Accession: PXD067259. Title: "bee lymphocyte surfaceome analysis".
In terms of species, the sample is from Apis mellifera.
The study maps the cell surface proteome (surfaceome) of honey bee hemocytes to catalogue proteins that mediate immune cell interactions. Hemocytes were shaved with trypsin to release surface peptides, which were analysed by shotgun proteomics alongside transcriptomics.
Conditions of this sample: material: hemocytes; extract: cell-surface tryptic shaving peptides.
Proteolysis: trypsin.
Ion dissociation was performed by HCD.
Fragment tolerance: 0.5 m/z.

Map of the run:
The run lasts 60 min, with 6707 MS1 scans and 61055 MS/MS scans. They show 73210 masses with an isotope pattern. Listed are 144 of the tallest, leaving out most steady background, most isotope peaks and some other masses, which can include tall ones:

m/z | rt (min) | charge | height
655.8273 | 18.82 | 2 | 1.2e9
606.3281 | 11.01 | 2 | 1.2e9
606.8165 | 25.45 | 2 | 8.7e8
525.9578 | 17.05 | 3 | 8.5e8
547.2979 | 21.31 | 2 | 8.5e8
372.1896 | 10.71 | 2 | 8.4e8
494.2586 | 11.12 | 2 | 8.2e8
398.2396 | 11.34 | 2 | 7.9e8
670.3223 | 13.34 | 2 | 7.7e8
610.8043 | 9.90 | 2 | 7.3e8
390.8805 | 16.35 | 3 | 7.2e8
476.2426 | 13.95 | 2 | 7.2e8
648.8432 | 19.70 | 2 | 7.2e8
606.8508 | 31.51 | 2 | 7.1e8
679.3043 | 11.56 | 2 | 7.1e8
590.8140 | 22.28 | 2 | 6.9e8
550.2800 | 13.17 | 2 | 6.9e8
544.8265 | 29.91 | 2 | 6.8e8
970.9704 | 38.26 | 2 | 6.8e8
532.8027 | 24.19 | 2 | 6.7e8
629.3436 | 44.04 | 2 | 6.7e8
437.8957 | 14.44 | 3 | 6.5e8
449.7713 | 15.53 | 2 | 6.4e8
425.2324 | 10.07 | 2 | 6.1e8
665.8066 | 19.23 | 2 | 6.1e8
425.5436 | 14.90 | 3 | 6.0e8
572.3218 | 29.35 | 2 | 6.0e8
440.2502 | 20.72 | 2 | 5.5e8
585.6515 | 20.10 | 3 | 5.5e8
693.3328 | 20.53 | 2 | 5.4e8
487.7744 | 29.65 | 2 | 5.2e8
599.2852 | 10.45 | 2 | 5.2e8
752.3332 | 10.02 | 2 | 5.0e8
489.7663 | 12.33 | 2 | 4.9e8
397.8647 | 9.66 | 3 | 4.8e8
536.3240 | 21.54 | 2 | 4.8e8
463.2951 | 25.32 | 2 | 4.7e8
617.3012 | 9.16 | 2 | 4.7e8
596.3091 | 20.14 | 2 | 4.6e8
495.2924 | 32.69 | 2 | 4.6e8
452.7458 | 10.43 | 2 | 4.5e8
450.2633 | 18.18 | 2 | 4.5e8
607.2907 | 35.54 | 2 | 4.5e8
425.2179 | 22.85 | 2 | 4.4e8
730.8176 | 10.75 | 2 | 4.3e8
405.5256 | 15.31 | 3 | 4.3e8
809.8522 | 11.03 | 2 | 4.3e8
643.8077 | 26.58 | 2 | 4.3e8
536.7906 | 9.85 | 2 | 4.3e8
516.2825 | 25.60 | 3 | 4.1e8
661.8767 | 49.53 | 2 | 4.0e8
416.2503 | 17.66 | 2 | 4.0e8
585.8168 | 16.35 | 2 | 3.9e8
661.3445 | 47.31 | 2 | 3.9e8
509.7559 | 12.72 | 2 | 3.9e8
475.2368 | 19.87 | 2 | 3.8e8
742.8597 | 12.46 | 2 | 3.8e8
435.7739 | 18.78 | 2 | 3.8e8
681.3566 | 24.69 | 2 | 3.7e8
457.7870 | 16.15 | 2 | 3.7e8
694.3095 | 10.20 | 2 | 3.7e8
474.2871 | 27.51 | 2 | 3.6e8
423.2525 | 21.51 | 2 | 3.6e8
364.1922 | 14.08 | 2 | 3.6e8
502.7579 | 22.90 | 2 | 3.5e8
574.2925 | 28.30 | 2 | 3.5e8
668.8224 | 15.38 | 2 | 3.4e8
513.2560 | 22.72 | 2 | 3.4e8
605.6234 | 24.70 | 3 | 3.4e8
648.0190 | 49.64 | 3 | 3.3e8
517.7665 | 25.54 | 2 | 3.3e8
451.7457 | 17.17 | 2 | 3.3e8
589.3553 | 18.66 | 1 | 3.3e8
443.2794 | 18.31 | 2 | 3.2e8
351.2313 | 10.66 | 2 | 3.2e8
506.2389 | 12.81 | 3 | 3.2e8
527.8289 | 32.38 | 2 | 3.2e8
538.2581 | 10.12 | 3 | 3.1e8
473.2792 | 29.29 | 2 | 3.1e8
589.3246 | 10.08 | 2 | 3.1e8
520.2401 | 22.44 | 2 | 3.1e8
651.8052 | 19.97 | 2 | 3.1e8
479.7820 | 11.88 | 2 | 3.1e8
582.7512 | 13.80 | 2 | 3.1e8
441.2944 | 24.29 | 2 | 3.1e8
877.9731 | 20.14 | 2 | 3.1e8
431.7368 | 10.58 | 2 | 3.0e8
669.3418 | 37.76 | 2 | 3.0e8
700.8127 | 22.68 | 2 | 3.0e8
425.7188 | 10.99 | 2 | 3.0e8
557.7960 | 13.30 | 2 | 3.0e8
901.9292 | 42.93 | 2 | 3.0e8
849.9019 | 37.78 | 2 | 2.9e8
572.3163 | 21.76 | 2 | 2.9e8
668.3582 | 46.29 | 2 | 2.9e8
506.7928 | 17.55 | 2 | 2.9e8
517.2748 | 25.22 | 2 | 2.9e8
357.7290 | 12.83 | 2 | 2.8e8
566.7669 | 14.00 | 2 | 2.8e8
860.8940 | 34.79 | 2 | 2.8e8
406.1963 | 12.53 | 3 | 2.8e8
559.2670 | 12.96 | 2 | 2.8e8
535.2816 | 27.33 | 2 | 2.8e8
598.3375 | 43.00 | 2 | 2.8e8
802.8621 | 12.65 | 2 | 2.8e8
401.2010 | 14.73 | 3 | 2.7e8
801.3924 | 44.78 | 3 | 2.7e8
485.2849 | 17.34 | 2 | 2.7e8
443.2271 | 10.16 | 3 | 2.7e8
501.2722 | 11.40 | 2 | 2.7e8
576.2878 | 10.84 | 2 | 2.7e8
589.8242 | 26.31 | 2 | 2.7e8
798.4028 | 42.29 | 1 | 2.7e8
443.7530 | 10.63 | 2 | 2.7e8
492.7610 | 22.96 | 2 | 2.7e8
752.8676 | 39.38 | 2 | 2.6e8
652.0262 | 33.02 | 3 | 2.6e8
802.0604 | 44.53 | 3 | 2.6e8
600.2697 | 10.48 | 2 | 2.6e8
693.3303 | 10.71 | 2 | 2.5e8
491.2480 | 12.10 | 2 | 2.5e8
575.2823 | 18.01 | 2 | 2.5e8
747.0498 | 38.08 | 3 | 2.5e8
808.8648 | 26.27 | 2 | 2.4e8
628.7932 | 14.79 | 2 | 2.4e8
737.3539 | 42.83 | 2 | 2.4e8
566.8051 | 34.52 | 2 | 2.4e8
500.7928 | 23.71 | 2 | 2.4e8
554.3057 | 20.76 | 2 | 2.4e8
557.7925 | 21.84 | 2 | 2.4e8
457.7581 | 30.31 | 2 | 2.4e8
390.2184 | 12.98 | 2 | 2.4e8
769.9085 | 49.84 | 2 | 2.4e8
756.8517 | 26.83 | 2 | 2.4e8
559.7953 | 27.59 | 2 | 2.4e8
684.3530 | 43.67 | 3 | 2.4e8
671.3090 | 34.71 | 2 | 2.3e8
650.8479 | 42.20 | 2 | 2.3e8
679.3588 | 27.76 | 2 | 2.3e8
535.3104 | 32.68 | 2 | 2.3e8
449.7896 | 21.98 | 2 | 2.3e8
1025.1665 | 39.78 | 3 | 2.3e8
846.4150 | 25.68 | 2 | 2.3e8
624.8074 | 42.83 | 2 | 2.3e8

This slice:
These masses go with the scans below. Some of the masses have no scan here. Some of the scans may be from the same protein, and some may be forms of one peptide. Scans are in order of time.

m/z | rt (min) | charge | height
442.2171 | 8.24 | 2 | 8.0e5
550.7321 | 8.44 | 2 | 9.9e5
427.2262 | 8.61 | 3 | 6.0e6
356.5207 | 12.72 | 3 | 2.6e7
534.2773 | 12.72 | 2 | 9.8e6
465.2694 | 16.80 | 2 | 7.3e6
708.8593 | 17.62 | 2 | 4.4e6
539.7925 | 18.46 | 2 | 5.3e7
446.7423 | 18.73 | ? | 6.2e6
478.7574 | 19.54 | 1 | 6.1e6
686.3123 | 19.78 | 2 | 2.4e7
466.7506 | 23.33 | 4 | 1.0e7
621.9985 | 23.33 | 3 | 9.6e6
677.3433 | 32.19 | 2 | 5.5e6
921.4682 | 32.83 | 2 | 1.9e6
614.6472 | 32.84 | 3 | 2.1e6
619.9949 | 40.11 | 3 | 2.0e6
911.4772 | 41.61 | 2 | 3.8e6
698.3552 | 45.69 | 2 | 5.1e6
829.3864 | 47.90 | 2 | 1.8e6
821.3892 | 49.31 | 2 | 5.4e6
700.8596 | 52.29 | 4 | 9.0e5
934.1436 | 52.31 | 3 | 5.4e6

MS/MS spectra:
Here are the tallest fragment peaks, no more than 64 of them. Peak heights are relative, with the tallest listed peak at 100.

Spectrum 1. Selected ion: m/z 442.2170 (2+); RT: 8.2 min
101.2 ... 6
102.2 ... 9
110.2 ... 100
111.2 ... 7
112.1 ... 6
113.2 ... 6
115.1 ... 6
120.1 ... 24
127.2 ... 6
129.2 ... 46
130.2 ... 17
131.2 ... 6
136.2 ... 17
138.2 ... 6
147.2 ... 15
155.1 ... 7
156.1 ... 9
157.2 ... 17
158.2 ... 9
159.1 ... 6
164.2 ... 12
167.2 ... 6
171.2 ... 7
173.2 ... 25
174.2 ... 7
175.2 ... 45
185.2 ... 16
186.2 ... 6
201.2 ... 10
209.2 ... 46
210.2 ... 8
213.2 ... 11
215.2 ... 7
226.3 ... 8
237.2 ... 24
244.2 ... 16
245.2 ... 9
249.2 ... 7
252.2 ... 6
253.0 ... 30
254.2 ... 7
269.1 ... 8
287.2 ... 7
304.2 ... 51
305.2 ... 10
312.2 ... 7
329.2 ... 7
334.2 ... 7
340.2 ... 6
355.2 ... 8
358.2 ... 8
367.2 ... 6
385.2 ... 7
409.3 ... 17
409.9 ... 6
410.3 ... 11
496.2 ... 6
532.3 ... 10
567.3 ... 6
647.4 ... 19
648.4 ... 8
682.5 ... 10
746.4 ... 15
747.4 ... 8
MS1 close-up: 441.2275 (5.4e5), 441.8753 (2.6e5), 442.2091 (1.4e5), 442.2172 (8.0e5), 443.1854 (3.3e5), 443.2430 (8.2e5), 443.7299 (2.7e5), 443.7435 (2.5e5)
Sequences that fit:
* HVDLDER | confident, 98%
Source protein: Heterogeneous nuclear ribonucleoprotein Q isoform X1 (LOC408775, A0A7M7L8S5)
Identified fragments: {"y1-H2O+": 157.2, "y1+": 175.2, "a2+": 209.2, "b2+": 237.2, "y2-NH3+": 287.2, "y2+": 304.2, "b3-H2O+": 334.2, "y4+": 532.3, "y5+": 647.4, "y5+ iso1": 648.4, "y6+": 746.4, "y6+ iso1": 747.4}

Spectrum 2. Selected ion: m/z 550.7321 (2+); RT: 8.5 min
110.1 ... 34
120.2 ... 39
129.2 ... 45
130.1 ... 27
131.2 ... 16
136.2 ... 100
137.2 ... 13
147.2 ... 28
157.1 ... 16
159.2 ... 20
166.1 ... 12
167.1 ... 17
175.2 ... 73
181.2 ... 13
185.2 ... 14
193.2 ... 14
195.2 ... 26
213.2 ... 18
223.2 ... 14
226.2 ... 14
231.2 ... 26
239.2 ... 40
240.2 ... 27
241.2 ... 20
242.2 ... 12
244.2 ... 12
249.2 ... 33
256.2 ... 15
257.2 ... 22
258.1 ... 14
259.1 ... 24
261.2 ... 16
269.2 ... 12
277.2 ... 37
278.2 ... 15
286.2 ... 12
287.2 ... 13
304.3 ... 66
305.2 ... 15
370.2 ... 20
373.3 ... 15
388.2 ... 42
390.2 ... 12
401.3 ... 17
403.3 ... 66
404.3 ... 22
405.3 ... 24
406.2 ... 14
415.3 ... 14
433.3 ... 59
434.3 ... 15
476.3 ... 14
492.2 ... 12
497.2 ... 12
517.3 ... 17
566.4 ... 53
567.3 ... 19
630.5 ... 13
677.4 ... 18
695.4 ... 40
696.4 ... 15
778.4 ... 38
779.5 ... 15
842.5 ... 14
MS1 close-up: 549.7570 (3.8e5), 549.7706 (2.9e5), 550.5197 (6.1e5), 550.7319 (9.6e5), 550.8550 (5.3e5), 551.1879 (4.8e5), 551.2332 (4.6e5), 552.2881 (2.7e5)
Sequences that fit:
* EEM[+15.9949]EYVER | confident, 99%
Source protein: Heterogeneous nuclear ribonucleoprotein Q isoform X1 (LOC408775, A0A7M7L8S5)
Identified fragments: {"immonium Y": 136.2, "y1-H2O+": 157.1, "y1+": 175.2, "a2+": 231.2, "b2+": 259.1, "y2-H2O+": 286.2, "y2-NH3+": 287.2, "y2+": 304.3, "b3-H2O+": 388.2, "y3+": 403.3, "y3+ iso1": 404.3, "b3+": 406.2, "b4-H2O+": 517.3, "y4+": 566.4, "y4+ iso1": 567.3, "y5+": 695.4, "y5+ iso1": 696.4, "y6+": 842.5}

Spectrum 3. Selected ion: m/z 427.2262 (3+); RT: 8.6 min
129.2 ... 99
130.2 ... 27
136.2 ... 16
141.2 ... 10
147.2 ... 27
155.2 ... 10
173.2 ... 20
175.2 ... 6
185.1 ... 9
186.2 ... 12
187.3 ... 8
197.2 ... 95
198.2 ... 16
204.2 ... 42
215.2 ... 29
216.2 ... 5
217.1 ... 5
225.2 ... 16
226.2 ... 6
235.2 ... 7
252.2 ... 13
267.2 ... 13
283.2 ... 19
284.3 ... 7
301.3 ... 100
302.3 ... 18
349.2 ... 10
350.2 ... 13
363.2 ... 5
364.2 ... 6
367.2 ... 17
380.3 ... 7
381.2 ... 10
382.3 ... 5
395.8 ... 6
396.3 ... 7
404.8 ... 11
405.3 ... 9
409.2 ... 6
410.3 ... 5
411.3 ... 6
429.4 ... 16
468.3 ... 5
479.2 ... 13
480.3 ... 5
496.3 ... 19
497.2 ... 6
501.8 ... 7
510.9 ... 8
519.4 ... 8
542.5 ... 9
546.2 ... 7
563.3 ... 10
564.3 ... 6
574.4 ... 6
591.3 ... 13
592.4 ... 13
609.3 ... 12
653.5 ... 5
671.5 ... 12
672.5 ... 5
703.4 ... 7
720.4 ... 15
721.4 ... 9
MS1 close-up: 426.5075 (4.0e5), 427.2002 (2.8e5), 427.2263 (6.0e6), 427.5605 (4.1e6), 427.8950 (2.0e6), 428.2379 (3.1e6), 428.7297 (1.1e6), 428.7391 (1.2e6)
Sequences that fit:
* ELDNHEIKPGK | confident, 99%
Source protein: Heterogeneous nuclear ribonucleoprotein Q isoform X1 (LOC408775, A0A7M7L8S5)
Identified fragments: {"y1-H2O+": 129.2, "y1+": 147.2, "y2-H2O+": 186.2, "y2+": 204.2, "a2+ or y4++": 215.2, "b2-H2O+": 225.2, "y3-H2O+": 283.2, "y3+": 301.3, "y7++": 404.8, "y4-H2O+": 411.3, "y4+": 429.4, "y9++": 519.4, "y5+": 542.5, "b5-H2O+": 591.3, "b5+": 609.3, "y6-H2O+": 653.5, "y6+": 671.5, "y6+ iso1": 672.5, "b6-H2O+": 720.4}

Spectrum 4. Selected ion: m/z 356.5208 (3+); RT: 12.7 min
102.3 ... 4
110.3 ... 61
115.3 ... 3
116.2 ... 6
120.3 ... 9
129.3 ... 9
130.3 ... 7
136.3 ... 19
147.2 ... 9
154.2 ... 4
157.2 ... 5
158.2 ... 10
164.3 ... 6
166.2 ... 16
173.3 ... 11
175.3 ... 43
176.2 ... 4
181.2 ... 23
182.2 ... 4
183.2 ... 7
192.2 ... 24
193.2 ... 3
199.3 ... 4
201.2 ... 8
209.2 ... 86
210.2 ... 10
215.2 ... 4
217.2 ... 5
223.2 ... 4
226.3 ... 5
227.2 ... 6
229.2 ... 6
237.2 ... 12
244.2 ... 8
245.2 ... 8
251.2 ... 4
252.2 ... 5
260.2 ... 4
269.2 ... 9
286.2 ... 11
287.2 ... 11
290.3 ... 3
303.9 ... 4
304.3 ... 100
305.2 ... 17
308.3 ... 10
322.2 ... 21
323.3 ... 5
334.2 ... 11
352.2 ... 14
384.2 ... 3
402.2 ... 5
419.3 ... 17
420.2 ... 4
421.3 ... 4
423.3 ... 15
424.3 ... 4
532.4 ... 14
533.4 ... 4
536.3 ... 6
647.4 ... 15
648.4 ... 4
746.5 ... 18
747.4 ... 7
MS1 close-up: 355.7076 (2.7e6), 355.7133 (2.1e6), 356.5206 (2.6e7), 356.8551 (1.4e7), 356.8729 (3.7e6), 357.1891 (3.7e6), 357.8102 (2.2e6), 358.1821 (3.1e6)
Compared with scan 1, the neutral mass is about 184.12 Da heavier. Recurring here: scan 1's y1+, y2+, y4+, y5+ and y6+.
Sequences that fit:
* LAHVDLDER | confident, 99%
Source protein: Heterogeneous nuclear ribonucleoprotein Q isoform X1 (LOC408775, A0A7M7L8S5)
Identified fragments: {"immonium H": 110.3, "y1-NH3+": 158.2, "y1+": 175.3, "y2-H2O+": 286.2, "y2-NH3+": 287.2, "y2+": 304.3, "b3+": 322.2, "y3-NH3+": 402.2, "y3+": 419.3, "y3+ iso1": 420.2, "y4+": 532.4, "y4+ iso1": 533.4, "b5+": 536.3, "y5+": 647.4, "y5+ iso1": 648.4, "y6+": 746.5, "y6+ iso1": 747.4}

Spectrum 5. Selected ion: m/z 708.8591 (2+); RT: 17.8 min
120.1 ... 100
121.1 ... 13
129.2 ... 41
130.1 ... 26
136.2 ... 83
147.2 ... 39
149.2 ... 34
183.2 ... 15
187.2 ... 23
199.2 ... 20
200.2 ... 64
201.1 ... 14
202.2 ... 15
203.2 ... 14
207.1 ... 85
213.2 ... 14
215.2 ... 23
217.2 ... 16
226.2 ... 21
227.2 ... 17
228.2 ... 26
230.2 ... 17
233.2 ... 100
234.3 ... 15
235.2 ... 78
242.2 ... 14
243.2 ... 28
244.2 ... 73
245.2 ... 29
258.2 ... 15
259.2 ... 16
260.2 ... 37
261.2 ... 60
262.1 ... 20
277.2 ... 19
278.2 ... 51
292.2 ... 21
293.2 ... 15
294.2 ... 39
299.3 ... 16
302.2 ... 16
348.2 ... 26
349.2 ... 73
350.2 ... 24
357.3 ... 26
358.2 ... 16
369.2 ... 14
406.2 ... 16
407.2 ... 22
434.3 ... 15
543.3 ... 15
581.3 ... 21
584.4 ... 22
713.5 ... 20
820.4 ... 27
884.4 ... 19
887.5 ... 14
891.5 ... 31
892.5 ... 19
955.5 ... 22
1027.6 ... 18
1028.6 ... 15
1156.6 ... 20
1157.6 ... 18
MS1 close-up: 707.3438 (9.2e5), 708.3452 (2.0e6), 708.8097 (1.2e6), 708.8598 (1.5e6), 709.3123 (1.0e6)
Sequences that fit:
* FLESNLEHVSNK | confident, 99%
Source protein: Heterogeneous nuclear ribonucleoprotein Q isoform X1 (LOC408775, A0A7M7L8S5)
Identified fragments: {"y1-H2O+": 129.2, "y1+": 147.2, "a2+": 233.2, "b2-H2O+ or y2-H2O+": 243.2, "y2+ or b2+": 261.2, "y3+": 348.2, "y6++": 357.3, "y5+": 584.4, "y6+": 713.5, "y9+": 1027.6, "y10+ or b10+": 1156.6}

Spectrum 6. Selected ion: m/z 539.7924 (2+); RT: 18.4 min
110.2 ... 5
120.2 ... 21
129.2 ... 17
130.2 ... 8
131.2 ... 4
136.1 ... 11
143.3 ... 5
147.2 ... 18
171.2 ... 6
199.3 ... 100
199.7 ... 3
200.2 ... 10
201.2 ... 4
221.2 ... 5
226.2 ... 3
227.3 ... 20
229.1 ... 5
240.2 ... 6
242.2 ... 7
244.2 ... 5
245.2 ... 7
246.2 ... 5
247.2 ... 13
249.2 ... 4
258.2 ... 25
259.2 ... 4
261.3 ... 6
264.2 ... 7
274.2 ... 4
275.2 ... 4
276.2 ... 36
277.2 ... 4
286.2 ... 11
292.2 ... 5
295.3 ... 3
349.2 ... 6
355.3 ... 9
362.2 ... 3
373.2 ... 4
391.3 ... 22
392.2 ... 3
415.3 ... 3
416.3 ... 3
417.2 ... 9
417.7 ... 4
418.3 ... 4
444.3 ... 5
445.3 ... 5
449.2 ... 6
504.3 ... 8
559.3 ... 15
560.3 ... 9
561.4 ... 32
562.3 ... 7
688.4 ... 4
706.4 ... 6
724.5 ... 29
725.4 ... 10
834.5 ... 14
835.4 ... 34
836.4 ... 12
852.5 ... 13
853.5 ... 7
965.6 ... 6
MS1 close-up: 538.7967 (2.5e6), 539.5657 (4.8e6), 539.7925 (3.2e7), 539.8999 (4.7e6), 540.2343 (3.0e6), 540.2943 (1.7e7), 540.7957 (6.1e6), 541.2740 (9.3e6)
Sequences that fit:
* LIQYGLDEK | confident, 99%
Source protein: Heterogeneous nuclear ribonucleoprotein Q isoform X1 (LOC408775, A0A7M7L8S5)
Identified fragments: {"y1-H2O+": 129.2, "immonium Y": 136.1, "y1+": 147.2, "a2+": 199.3, "b2+": 227.3, "y2-H2O+": 258.2, "y2+": 276.2, "b3+": 355.3, "y3-H2O+": 373.2, "y3+": 391.3, "y3+ iso1": 392.2, "y4+": 504.3, "y5+": 561.4, "y5+ iso1": 562.3, "b6+": 688.4, "y6-H2O+": 706.4, "y6+": 724.5, "y6+ iso1": 725.4, "y7-H2O+": 834.5, "y7-NH3+": 835.4, "y7-NH3+ iso1": 836.4, "y7+": 852.5, "y7+ iso1": 853.5, "y8+": 965.6}

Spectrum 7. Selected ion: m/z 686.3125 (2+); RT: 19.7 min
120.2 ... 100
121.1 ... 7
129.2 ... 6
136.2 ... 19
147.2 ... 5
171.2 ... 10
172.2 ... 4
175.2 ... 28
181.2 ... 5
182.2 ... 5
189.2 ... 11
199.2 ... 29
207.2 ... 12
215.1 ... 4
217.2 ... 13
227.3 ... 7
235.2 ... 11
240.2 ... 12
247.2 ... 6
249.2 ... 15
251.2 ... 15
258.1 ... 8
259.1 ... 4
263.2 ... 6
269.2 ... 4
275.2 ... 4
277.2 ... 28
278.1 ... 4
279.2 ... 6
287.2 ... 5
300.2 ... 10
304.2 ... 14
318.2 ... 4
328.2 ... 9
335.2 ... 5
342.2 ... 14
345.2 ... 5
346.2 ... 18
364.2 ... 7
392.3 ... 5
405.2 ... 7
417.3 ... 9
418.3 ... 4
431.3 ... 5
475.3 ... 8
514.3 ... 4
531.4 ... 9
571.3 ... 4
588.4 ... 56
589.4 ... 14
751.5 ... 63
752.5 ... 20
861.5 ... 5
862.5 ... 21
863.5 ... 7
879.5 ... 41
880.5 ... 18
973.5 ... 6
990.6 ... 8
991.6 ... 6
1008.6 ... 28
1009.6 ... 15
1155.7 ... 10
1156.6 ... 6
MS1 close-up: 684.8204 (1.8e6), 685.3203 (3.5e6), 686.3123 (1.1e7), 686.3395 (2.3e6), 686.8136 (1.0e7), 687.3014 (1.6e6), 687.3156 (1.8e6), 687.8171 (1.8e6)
Sequences that fit:
* ESFEQYGNIER | confident, 99%
Source protein: Heterogeneous nuclear ribonucleoprotein Q isoform X1 (LOC408775, A0A7M7L8S5)
Identified fragments: {"immonium F": 120.2, "immonium Y": 136.2, "y1+": 175.2, "a2+": 189.2, "b2-H2O+": 199.2, "b2+": 217.2, "y2-NH3+": 287.2, "y2+": 304.2, "b3-H2O+": 346.2, "b3+": 364.2, "y3+": 417.3, "b4-H2O+": 475.3, "y4-NH3+": 514.3, "y4+": 531.4, "y5-NH3+": 571.3, "y5+": 588.4, "y5+ iso1": 589.4, "y6+": 751.5, "y6+ iso1": 752.5, "y7-H2O+": 861.5, "y7-NH3+": 862.5, "y7-NH3+ iso1": 863.5, "y7+": 879.5, "y7+ iso1": 880.5, "y8-H2O+": 990.6, "y8+": 1008.6, "y8+ iso1": 1009.6, "y9+": 1155.7, "y9+ iso1": 1156.6}

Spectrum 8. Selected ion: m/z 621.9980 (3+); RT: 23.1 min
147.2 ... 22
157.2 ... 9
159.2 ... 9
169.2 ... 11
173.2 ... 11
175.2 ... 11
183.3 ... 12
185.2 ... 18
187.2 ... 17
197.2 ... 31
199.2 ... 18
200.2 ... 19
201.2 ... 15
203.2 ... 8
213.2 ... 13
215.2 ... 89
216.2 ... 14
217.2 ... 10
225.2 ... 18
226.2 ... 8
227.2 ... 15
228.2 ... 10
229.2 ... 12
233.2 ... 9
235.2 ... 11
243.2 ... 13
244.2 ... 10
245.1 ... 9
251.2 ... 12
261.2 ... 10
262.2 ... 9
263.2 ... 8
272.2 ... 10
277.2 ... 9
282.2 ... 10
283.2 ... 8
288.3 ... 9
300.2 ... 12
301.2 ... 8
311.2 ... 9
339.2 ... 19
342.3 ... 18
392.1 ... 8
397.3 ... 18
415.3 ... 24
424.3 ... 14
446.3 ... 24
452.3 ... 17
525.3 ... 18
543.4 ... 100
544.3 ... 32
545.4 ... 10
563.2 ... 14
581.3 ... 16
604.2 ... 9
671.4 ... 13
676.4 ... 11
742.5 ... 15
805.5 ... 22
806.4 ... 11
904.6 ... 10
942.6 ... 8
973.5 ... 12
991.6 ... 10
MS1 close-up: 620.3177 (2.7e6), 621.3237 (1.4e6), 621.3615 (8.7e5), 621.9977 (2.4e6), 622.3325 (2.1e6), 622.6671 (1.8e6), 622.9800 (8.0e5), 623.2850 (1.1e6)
Sequences that fit:
* EIGGSHIEVSLAKPPSDK | confident, 99%
Source protein: Heterogeneous nuclear ribonucleoprotein Q isoform X1 (LOC408775, A0A7M7L8S5)
Identified fragments: {"y1+": 147.2, "y3++": 175.2, "a2+": 215.2, "b2-H2O+": 225.2, "b2+": 243.2, "y2+": 262.2, "a3+ or y5++": 272.2, "b3-H2O+": 282.2, "b3+": 300.2, "y4+": 446.3, "y5-H2O+": 525.3, "y5+": 543.4, "y5+ iso1": 544.3, "b6+": 581.3, "y6+": 671.4, "b7-H2O+": 676.4, "y7+": 742.5, "b8-H2O+": 805.5, "b8-H2O+ iso1": 806.4, "y9+": 942.6, "b10-H2O+": 991.6}

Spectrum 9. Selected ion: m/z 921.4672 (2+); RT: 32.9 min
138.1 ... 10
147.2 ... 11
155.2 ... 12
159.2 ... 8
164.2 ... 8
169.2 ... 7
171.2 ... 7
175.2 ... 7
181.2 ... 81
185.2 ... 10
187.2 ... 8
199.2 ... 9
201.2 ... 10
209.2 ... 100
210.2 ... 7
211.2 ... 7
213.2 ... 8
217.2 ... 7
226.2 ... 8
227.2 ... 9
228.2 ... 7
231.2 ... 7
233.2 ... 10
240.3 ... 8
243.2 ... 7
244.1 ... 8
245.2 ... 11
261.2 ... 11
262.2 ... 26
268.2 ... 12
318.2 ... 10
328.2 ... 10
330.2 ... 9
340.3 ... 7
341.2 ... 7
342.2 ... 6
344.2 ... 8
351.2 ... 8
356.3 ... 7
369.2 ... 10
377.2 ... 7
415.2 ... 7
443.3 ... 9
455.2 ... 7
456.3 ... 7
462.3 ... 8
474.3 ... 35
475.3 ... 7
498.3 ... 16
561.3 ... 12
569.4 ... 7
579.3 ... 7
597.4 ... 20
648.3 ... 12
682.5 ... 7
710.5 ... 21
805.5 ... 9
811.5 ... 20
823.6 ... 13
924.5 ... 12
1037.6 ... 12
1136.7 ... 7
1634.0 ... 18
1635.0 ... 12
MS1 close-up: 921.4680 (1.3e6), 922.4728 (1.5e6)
Sequences that fit:
* HAPGLTEVIIYSSPDDK | confident, 99%
Source protein: a variant or close relative of Heterogeneous nuclear ribonucleoprotein Q isoform X1 (LOC408775, A0A7M7L8S5)
Identified fragments: {"y1+": 147.2, "a2+": 181.2, "b2+": 209.2, "y2-H2O+": 244.1, "y2-NH3+": 245.2, "y2+": 262.2, "y3+": 377.2, "y4-H2O+": 456.3, "y4+": 474.3, "y4+ iso1": 475.3, "y5+": 561.3, "y6+": 648.3, "b8+": 805.5, "y7+": 811.5, "y8+": 924.5, "y9+": 1037.6, "y10+": 1136.7, "y15+": 1634.0, "y15+ iso1": 1635.0}

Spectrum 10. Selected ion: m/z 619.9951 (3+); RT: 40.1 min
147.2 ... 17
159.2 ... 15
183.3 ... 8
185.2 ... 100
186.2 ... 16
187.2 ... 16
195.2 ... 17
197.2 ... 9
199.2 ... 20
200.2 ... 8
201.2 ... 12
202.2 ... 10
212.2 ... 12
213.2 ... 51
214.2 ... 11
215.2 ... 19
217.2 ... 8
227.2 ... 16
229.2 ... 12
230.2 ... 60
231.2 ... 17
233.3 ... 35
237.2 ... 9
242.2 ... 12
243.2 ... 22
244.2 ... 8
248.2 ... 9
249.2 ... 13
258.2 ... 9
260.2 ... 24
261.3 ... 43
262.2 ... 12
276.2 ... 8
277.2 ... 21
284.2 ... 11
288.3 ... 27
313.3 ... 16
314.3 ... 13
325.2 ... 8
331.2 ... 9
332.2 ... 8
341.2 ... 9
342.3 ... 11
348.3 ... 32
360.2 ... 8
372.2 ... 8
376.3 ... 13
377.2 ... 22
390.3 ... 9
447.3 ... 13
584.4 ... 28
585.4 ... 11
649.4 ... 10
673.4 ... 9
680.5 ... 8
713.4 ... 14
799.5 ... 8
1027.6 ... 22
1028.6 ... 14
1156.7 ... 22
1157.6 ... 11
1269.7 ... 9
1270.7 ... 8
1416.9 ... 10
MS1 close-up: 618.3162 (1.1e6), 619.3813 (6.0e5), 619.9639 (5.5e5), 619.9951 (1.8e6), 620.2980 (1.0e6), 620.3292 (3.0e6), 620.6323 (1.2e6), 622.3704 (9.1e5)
Against scan 5, the neutral mass is about 441.26 Da heavier. Shared peaks include that scan's y1+, y3+, y5+, y6+ and y9+.
Sequences that fit:
* VLTQFLESNLEHVSNK | confident, 99%
Source protein: Heterogeneous nuclear ribonucleoprotein Q isoform X1 (LOC408775, A0A7M7L8S5)
Identified fragments: {"y1+": 147.2, "a2+": 185.2, "b2-H2O+": 195.2, "b2+": 213.2, "y2-H2O+": 243.2, "y2+": 261.3, "y3-NH3+": 331.2, "y3+": 348.3, "y4+": 447.3, "y5+": 584.4, "y5+ iso1": 585.4, "y6+": 713.4, "b14++": 799.5, "y9+": 1027.6, "y9+ iso1": 1028.6, "y10+": 1156.7, "y10+ iso1": 1157.6, "y11+": 1269.7, "y11+ iso1": 1270.7, "y12+": 1416.9}

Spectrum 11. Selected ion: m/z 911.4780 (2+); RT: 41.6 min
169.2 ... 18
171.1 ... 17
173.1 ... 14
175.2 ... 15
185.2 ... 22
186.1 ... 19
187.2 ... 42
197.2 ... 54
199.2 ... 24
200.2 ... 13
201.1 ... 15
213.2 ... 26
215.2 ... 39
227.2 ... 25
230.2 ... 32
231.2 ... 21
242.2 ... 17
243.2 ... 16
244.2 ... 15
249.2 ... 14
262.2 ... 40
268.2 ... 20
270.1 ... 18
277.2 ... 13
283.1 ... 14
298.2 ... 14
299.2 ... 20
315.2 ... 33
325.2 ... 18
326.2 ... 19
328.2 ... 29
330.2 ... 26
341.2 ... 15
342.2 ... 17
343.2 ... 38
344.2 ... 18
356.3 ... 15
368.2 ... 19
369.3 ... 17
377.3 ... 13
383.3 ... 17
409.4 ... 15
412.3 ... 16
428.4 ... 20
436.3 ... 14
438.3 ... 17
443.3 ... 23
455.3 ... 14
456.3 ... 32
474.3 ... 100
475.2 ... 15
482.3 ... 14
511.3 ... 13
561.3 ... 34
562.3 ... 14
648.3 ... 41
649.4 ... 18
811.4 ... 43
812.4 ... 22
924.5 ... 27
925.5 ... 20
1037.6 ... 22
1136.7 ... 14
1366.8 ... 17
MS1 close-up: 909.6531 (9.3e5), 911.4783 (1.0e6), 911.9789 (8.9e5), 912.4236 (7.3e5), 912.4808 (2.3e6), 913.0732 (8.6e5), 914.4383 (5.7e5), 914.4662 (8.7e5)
Sequences that fit:
* LTAGLTEVIIYSSPDDK | confident, 99%
Source protein: Heterogeneous nuclear ribonucleoprotein Q isoform X1 (LOC408775, A0A7M7L8S5)
Identified fragments: {"a2+": 187.2, "b2-H2O+": 197.2, "b2+": 215.2, "y2+": 262.2, "b3-H2O+": 268.2, "a4+": 315.2, "b4-H2O+": 325.2, "b4+": 343.2, "y3+": 377.3, "a5+": 428.4, "b5-H2O+": 438.3, "b5+": 456.3, "y4+": 474.3, "y4+ iso1": 475.2, "y5+": 561.3, "y5+ iso1": 562.3, "y6+": 648.3, "y6+ iso1": 649.4, "y7+": 811.4, "y7+ iso1": 812.4, "y8+": 924.5, "y8+ iso1": 925.5, "y9+": 1037.6, "y10+": 1136.7, "y12+": 1366.8}

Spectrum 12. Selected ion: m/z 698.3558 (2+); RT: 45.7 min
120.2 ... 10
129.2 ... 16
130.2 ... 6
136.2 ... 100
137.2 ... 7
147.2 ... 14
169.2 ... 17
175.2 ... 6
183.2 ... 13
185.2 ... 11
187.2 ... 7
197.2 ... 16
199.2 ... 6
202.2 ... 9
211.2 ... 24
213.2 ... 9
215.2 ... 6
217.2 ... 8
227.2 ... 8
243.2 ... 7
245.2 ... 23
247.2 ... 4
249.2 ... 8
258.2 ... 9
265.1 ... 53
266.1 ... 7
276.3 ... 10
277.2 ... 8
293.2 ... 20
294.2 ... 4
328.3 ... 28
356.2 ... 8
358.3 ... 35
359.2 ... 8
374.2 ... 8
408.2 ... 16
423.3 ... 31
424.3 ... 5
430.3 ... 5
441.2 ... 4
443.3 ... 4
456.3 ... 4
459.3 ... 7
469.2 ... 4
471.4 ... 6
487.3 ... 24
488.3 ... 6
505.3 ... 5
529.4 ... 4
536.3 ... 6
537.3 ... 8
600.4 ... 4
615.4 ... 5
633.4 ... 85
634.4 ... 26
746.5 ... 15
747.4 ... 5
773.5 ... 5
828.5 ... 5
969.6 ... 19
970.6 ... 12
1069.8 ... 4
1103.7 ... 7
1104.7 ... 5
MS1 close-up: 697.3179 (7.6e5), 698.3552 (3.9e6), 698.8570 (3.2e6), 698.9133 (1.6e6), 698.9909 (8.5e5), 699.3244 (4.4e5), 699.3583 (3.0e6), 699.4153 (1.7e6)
Sequences that fit:
* YEDELIPLFEK | confident, 99%
Source protein: Heterogeneous nuclear ribonucleoprotein Q isoform X1 (LOC408775, A0A7M7L8S5)
Identified fragments: {"immonium F": 120.2, "y1-H2O+": 129.2, "y1+": 147.2, "y2-H2O+": 258.2, "a2+": 265.1, "y2+": 276.3, "b2+": 293.2, "b3+": 408.2, "y3+": 423.3, "y3+ iso1": 424.3, "y7++": 430.3, "y4+": 536.3, "b4+": 537.3, "y5-H2O+": 615.4, "y5+": 633.4, "y5+ iso1": 634.4, "y6+": 746.5, "y6+ iso1": 747.4, "y9+": 1103.7, "y9+ iso1": 1104.7}

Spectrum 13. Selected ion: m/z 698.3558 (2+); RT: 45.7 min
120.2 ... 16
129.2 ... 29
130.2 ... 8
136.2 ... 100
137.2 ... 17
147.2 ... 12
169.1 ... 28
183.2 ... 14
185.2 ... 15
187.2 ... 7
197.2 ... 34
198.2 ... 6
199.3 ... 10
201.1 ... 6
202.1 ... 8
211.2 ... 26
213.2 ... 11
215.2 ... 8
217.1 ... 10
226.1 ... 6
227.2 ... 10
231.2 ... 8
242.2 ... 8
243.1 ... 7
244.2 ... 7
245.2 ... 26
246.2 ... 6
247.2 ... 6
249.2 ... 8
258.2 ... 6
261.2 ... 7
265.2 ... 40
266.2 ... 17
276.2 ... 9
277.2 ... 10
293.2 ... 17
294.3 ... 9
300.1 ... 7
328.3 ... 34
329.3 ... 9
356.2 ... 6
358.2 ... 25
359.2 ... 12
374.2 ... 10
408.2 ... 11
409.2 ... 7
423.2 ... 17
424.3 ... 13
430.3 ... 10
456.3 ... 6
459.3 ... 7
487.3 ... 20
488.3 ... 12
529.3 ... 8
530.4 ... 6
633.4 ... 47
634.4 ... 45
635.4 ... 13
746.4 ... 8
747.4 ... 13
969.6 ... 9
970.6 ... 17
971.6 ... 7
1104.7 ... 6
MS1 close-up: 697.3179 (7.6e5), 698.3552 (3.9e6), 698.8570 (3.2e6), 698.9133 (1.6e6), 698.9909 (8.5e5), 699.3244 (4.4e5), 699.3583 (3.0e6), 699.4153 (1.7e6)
The same precursor as scan 12 and at about the same time. The peaks in common include that scan's b2+, b3+, y1+, y2+, y3+, y5+ and y7++.
Sequences that fit:
* YEDELIPLFEK | confident, 99%
Source protein: Heterogeneous nuclear ribonucleoprotein Q isoform X1 (LOC408775, A0A7M7L8S5)
Identified fragments: {"immonium F": 120.2, "y1-H2O+": 129.2, "y1+": 147.2, "y2-H2O+": 258.2, "a2+": 265.2, "y2+": 276.2, "b2+": 293.2, "b3+": 408.2, "y3+": 423.2, "y7++": 430.3, "y5+": 633.4, "y8-H2O+": 970.6}

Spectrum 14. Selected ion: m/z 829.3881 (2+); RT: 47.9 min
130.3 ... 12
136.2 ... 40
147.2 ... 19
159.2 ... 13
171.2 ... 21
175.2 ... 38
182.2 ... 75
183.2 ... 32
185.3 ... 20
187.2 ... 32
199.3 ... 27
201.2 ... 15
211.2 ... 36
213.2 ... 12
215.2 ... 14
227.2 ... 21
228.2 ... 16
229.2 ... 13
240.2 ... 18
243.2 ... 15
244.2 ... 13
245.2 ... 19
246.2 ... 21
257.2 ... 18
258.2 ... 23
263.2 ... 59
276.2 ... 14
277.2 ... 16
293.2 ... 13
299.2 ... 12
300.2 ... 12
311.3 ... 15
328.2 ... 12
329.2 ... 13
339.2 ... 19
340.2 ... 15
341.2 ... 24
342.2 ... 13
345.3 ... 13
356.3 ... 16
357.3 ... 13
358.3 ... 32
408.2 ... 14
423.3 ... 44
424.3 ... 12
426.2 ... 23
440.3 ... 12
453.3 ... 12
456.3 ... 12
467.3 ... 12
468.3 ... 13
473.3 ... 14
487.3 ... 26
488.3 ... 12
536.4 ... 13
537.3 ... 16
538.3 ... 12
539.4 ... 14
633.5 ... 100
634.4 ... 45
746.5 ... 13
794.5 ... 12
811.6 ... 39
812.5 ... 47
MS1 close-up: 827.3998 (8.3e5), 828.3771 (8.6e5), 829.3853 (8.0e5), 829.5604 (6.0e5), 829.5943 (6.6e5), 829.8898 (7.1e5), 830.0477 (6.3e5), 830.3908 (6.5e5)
Against scan 12, this peptide measures about 262.06 Da heavier. Recurring here: scan 12's y1+, y2+, y3+, y4+, y5+ and y6+.
Sequences that fit:
* DM[+15.9949]YEDELIPLFEK | confident, 99%
Source protein: Heterogeneous nuclear ribonucleoprotein Q isoform X1 (LOC408775, A0A7M7L8S5)
Identified fragments: {"immonium Y": 136.2, "y1+": 147.2, "b2-H2O+": 245.2, "y2-H2O+": 258.2, "b2+": 263.2, "y2+": 276.2, "b3-H2O+": 408.2, "y3+": 423.3, "y3+ iso1": 424.3, "b3+": 426.2, "y4+": 536.4, "b4-H2O+": 537.3, "y5+": 633.5, "y5+ iso1": 634.4, "y6+": 746.5}

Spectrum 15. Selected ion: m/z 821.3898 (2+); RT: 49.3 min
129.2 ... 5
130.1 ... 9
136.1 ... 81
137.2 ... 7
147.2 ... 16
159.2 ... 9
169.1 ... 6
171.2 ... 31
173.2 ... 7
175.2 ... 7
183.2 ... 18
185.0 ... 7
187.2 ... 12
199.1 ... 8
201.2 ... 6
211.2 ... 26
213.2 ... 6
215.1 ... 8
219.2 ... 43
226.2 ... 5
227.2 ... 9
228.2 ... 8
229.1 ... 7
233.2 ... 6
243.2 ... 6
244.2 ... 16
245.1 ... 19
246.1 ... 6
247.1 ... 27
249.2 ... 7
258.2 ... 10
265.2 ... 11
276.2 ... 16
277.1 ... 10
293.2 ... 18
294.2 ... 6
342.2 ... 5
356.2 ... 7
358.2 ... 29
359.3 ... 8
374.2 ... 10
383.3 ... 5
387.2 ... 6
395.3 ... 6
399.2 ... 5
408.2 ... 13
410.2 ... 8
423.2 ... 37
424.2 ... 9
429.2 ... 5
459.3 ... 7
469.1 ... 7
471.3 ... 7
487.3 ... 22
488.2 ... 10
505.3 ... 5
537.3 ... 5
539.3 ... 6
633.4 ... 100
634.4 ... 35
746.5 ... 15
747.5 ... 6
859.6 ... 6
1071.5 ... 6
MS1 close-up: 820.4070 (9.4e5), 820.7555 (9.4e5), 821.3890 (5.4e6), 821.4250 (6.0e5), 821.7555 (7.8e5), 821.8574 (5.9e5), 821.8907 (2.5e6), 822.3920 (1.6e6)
Relative to scan 14, the neutral mass is about 16.00 Da lighter. Shared peaks include scan 14's y1+, y2+, y3+, y5+ and y6+. Shifted by that mass: scan 14's b2+ to 247.1, b3+ to 410.2.
Sequences that fit:
* DMYEDELIPLFEK | confident, 99%
Source protein: Heterogeneous nuclear ribonucleoprotein Q isoform X1 (LOC408775, A0A7M7L8S5)
Identified fragments: {"y1-NH3+": 130.1, "immonium Y": 136.1, "y1+": 147.2, "a2+": 219.2, "b2+": 247.1, "y2-H2O+": 258.2, "y2+": 276.2, "y6++": 374.2, "b3+": 410.2, "y3+": 423.2, "y3+ iso1": 424.2, "b4+": 539.3, "y5+": 633.4, "y5+ iso1": 634.4, "y6+": 746.5, "y6+ iso1": 747.5, "y7+": 859.6}

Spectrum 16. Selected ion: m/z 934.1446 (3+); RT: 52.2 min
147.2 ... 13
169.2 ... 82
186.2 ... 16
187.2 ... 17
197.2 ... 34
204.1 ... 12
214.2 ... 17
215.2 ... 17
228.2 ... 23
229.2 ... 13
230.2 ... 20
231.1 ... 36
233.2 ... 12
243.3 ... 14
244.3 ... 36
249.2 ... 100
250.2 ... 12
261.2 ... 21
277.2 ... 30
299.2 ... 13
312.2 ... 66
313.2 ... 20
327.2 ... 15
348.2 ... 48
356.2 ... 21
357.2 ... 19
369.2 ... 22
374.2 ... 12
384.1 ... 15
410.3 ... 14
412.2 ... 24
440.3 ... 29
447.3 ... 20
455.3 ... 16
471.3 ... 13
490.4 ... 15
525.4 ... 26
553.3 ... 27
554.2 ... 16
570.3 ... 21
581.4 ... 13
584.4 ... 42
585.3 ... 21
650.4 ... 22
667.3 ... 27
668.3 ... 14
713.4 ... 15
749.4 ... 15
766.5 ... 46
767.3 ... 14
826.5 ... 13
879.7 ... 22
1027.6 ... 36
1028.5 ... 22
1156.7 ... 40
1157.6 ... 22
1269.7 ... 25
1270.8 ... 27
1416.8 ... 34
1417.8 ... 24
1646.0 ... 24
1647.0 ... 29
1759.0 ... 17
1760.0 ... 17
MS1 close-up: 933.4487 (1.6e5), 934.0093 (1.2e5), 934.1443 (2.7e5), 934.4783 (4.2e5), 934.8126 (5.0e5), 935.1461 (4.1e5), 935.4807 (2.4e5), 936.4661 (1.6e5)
Against scan 10, the neutral mass is about 942.45 Da heavier. The peaks in common include scan 10's y3+, y4+, y5+, y6+, y9+, y10+, y11+ and y12+. Shifted by that mass, divided by the ion's charge: that scan's b14++ to 1270.8 (b23++ here).
Sequences that fit:
* EFPVDGALNVLTQFLESNLEHVSNK | confident, 99%
Source protein: Heterogeneous nuclear ribonucleoprotein Q isoform X1 (LOC408775, A0A7M7L8S5)
Identified fragments: {"y1+": 147.2, "y2-H2O+": 243.3, "a2+": 249.2, "y2+": 261.2, "b2+": 277.2, "y3+": 348.2, "b3-H2O+": 356.2, "b3+": 374.2, "y4+": 447.3, "b4-H2O+": 455.3, "b5-H2O+": 570.3, "y5+": 584.4, "y5+ iso1": 585.3, "y6+": 713.4, "b14++": 766.5, "y7+": 826.5, "y9+": 1027.6, "y9+ iso1": 1028.5, "y10+": 1156.7, "y10+ iso1": 1157.6, "y11+": 1269.7, "b23++": 1270.8, "y12+": 1416.8, "y12+ iso1": 1417.8, "y14+": 1646.0, "y14+ iso1": 1647.0, "y15+": 1759.0, "y15+ iso1": 1760.0}

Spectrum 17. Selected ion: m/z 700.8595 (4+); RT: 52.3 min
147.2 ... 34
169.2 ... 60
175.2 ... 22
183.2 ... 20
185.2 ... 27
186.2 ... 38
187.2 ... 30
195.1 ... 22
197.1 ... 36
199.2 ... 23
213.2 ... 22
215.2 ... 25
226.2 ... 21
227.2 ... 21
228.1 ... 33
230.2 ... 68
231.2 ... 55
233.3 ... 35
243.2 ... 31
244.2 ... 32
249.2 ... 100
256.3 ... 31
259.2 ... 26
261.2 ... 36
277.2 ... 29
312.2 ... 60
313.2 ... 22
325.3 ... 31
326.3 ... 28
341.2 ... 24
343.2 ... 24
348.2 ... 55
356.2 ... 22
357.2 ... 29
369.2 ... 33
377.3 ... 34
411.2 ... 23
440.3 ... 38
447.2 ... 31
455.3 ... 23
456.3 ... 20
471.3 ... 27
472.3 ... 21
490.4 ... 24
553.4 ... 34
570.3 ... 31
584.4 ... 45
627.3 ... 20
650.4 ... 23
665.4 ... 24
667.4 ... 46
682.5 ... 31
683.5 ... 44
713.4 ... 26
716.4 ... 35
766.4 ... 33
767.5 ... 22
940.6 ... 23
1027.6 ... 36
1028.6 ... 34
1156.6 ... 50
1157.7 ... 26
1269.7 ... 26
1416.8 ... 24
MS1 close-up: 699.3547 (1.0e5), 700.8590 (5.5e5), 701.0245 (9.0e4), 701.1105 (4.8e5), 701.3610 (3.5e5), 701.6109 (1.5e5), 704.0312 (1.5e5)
Same neutral mass as scan 16, in a different charge state and at about the same time. Shared peaks include scan 16's y3+, y4+, y5+, y6+, y9+, y10+, y11+ and y12+.
Sequences that fit:
* EFPVDGALNVLTQFLESNLEHVSNK | confident, 99%
Source protein: Heterogeneous nuclear ribonucleoprotein Q isoform X1 (LOC408775, A0A7M7L8S5)
Identified fragments: {"y1+": 147.2, "y2-H2O+": 243.2, "a2+": 249.2, "b2-H2O+": 259.2, "y2+": 261.2, "b2+": 277.2, "y3+": 348.2, "b3-H2O+": 356.2, "y6++ or b3-NH3+": 357.2, "y4+": 447.2, "b4-H2O+": 455.3, "b5-H2O+": 570.3, "y5+": 584.4, "b6-H2O+": 627.3, "y6+": 713.4, "b7+": 716.4, "b14++": 766.4, "y8+": 940.6, "y9+": 1027.6, "y10+": 1156.6, "y10+ iso1": 1157.7, "y11+": 1269.7, "y12+": 1416.8}

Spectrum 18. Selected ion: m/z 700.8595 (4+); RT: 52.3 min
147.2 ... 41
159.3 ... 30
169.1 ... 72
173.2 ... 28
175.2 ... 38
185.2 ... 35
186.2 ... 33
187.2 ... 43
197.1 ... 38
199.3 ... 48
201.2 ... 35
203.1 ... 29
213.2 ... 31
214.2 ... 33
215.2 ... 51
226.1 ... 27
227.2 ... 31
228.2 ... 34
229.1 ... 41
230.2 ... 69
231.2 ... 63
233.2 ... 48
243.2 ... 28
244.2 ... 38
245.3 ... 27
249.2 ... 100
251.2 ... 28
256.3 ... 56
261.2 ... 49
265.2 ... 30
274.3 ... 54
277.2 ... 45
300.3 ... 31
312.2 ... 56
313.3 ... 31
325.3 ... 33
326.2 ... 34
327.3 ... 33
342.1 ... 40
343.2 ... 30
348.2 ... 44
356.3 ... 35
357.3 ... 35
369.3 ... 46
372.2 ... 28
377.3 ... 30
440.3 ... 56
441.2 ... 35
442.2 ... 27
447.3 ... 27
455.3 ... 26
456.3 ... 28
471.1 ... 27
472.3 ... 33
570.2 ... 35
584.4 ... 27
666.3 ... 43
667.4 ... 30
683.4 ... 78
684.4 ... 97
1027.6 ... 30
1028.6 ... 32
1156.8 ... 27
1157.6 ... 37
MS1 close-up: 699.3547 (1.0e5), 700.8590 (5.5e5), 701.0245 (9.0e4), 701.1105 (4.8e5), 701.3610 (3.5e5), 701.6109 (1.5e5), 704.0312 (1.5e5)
Same precursor as scan 17 and at about the same time. Shared peaks include scan 17's b2+, y1+, y2+, y3+, y4+, y5+, y9+ and y10+.
Sequences that fit:
* EFPVDGALNVLTQFLESNLEHVSNK | fairly confident, 90%
Source protein: Heterogeneous nuclear ribonucleoprotein Q isoform X1 (LOC408775, A0A7M7L8S5)
Identified fragments: {"y1+": 147.2, "y2-H2O+": 243.2, "a2+": 249.2, "y2+": 261.2, "b2+": 277.2, "y3+": 348.2, "y4+": 447.3, "b4-H2O+": 455.3, "y8++": 471.1, "y5+": 584.4, "y9+": 1027.6, "y10+": 1156.8}

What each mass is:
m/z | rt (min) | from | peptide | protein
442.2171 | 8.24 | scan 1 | HVDLDER | Heterogeneous nuclear ribonucleoprotein Q isoform X1 (A0A7M7L8S5)
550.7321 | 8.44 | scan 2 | EEM[+15.9949]EYVER | Heterogeneous nuclear ribonucleoprotein Q isoform X1 (A0A7M7L8S5)
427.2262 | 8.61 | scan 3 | ELDNHEIKPGK | Heterogeneous nuclear ribonucleoprotein Q isoform X1 (A0A7M7L8S5)
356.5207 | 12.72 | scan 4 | LAHVDLDER | Heterogeneous nuclear ribonucleoprotein Q isoform X1 (A0A7M7L8S5)
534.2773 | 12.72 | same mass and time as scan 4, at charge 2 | LAHVDLDER | Heterogeneous nuclear ribonucleoprotein Q isoform X1 (A0A7M7L8S5)
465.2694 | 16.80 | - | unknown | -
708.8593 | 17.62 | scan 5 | FLESNLEHVSNK | Heterogeneous nuclear ribonucleoprotein Q isoform X1 (A0A7M7L8S5)
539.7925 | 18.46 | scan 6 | LIQYGLDEK | Heterogeneous nuclear ribonucleoprotein Q isoform X1 (A0A7M7L8S5)
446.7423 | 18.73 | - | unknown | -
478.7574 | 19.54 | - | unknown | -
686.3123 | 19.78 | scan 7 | ESFEQYGNIER | Heterogeneous nuclear ribonucleoprotein Q isoform X1 (A0A7M7L8S5)
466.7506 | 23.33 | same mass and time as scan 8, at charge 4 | EIGGSHIEVSLAKPPSDK | Heterogeneous nuclear ribonucleoprotein Q isoform X1 (A0A7M7L8S5)
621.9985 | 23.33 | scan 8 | EIGGSHIEVSLAKPPSDK | Heterogeneous nuclear ribonucleoprotein Q isoform X1 (A0A7M7L8S5)
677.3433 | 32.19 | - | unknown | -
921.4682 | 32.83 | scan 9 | HAPGLTEVIIYSSPDDK | a variant or close relative of Heterogeneous nuclear ribonucleoprotein Q isoform X1 (A0A7M7L8S5)
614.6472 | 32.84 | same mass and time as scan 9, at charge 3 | HAPGLTEVIIYSSPDDK | a variant or close relative of Heterogeneous nuclear ribonucleoprotein Q isoform X1 (A0A7M7L8S5)
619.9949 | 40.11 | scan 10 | VLTQFLESNLEHVSNK | Heterogeneous nuclear ribonucleoprotein Q isoform X1 (A0A7M7L8S5)
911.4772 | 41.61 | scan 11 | LTAGLTEVIIYSSPDDK | Heterogeneous nuclear ribonucleoprotein Q isoform X1 (A0A7M7L8S5)
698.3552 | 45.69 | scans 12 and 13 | YEDELIPLFEK | Heterogeneous nuclear ribonucleoprotein Q isoform X1 (A0A7M7L8S5)
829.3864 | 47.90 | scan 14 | DM[+15.9949]YEDELIPLFEK | Heterogeneous nuclear ribonucleoprotein Q isoform X1 (A0A7M7L8S5)
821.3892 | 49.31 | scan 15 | DMYEDELIPLFEK | Heterogeneous nuclear ribonucleoprotein Q isoform X1 (A0A7M7L8S5)
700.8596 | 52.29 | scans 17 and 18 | EFPVDGALNVLTQFLESNLEHVSNK | Heterogeneous nuclear ribonucleoprotein Q isoform X1 (A0A7M7L8S5)
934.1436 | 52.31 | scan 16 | EFPVDGALNVLTQFLESNLEHVSNK | Heterogeneous nuclear ribonucleoprotein Q isoform X1 (A0A7M7L8S5)

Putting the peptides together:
- Scans 1, 2, 3, 4, 5, 6, 7, 8, 9, 10, 11, 12, 13, 14, 15, 16, 17 and 18: 14 peptides of Heterogeneous nuclear ribonucleoprotein Q isoform X1 (LOC408775, A0A7M7L8S5) or of its close relatives.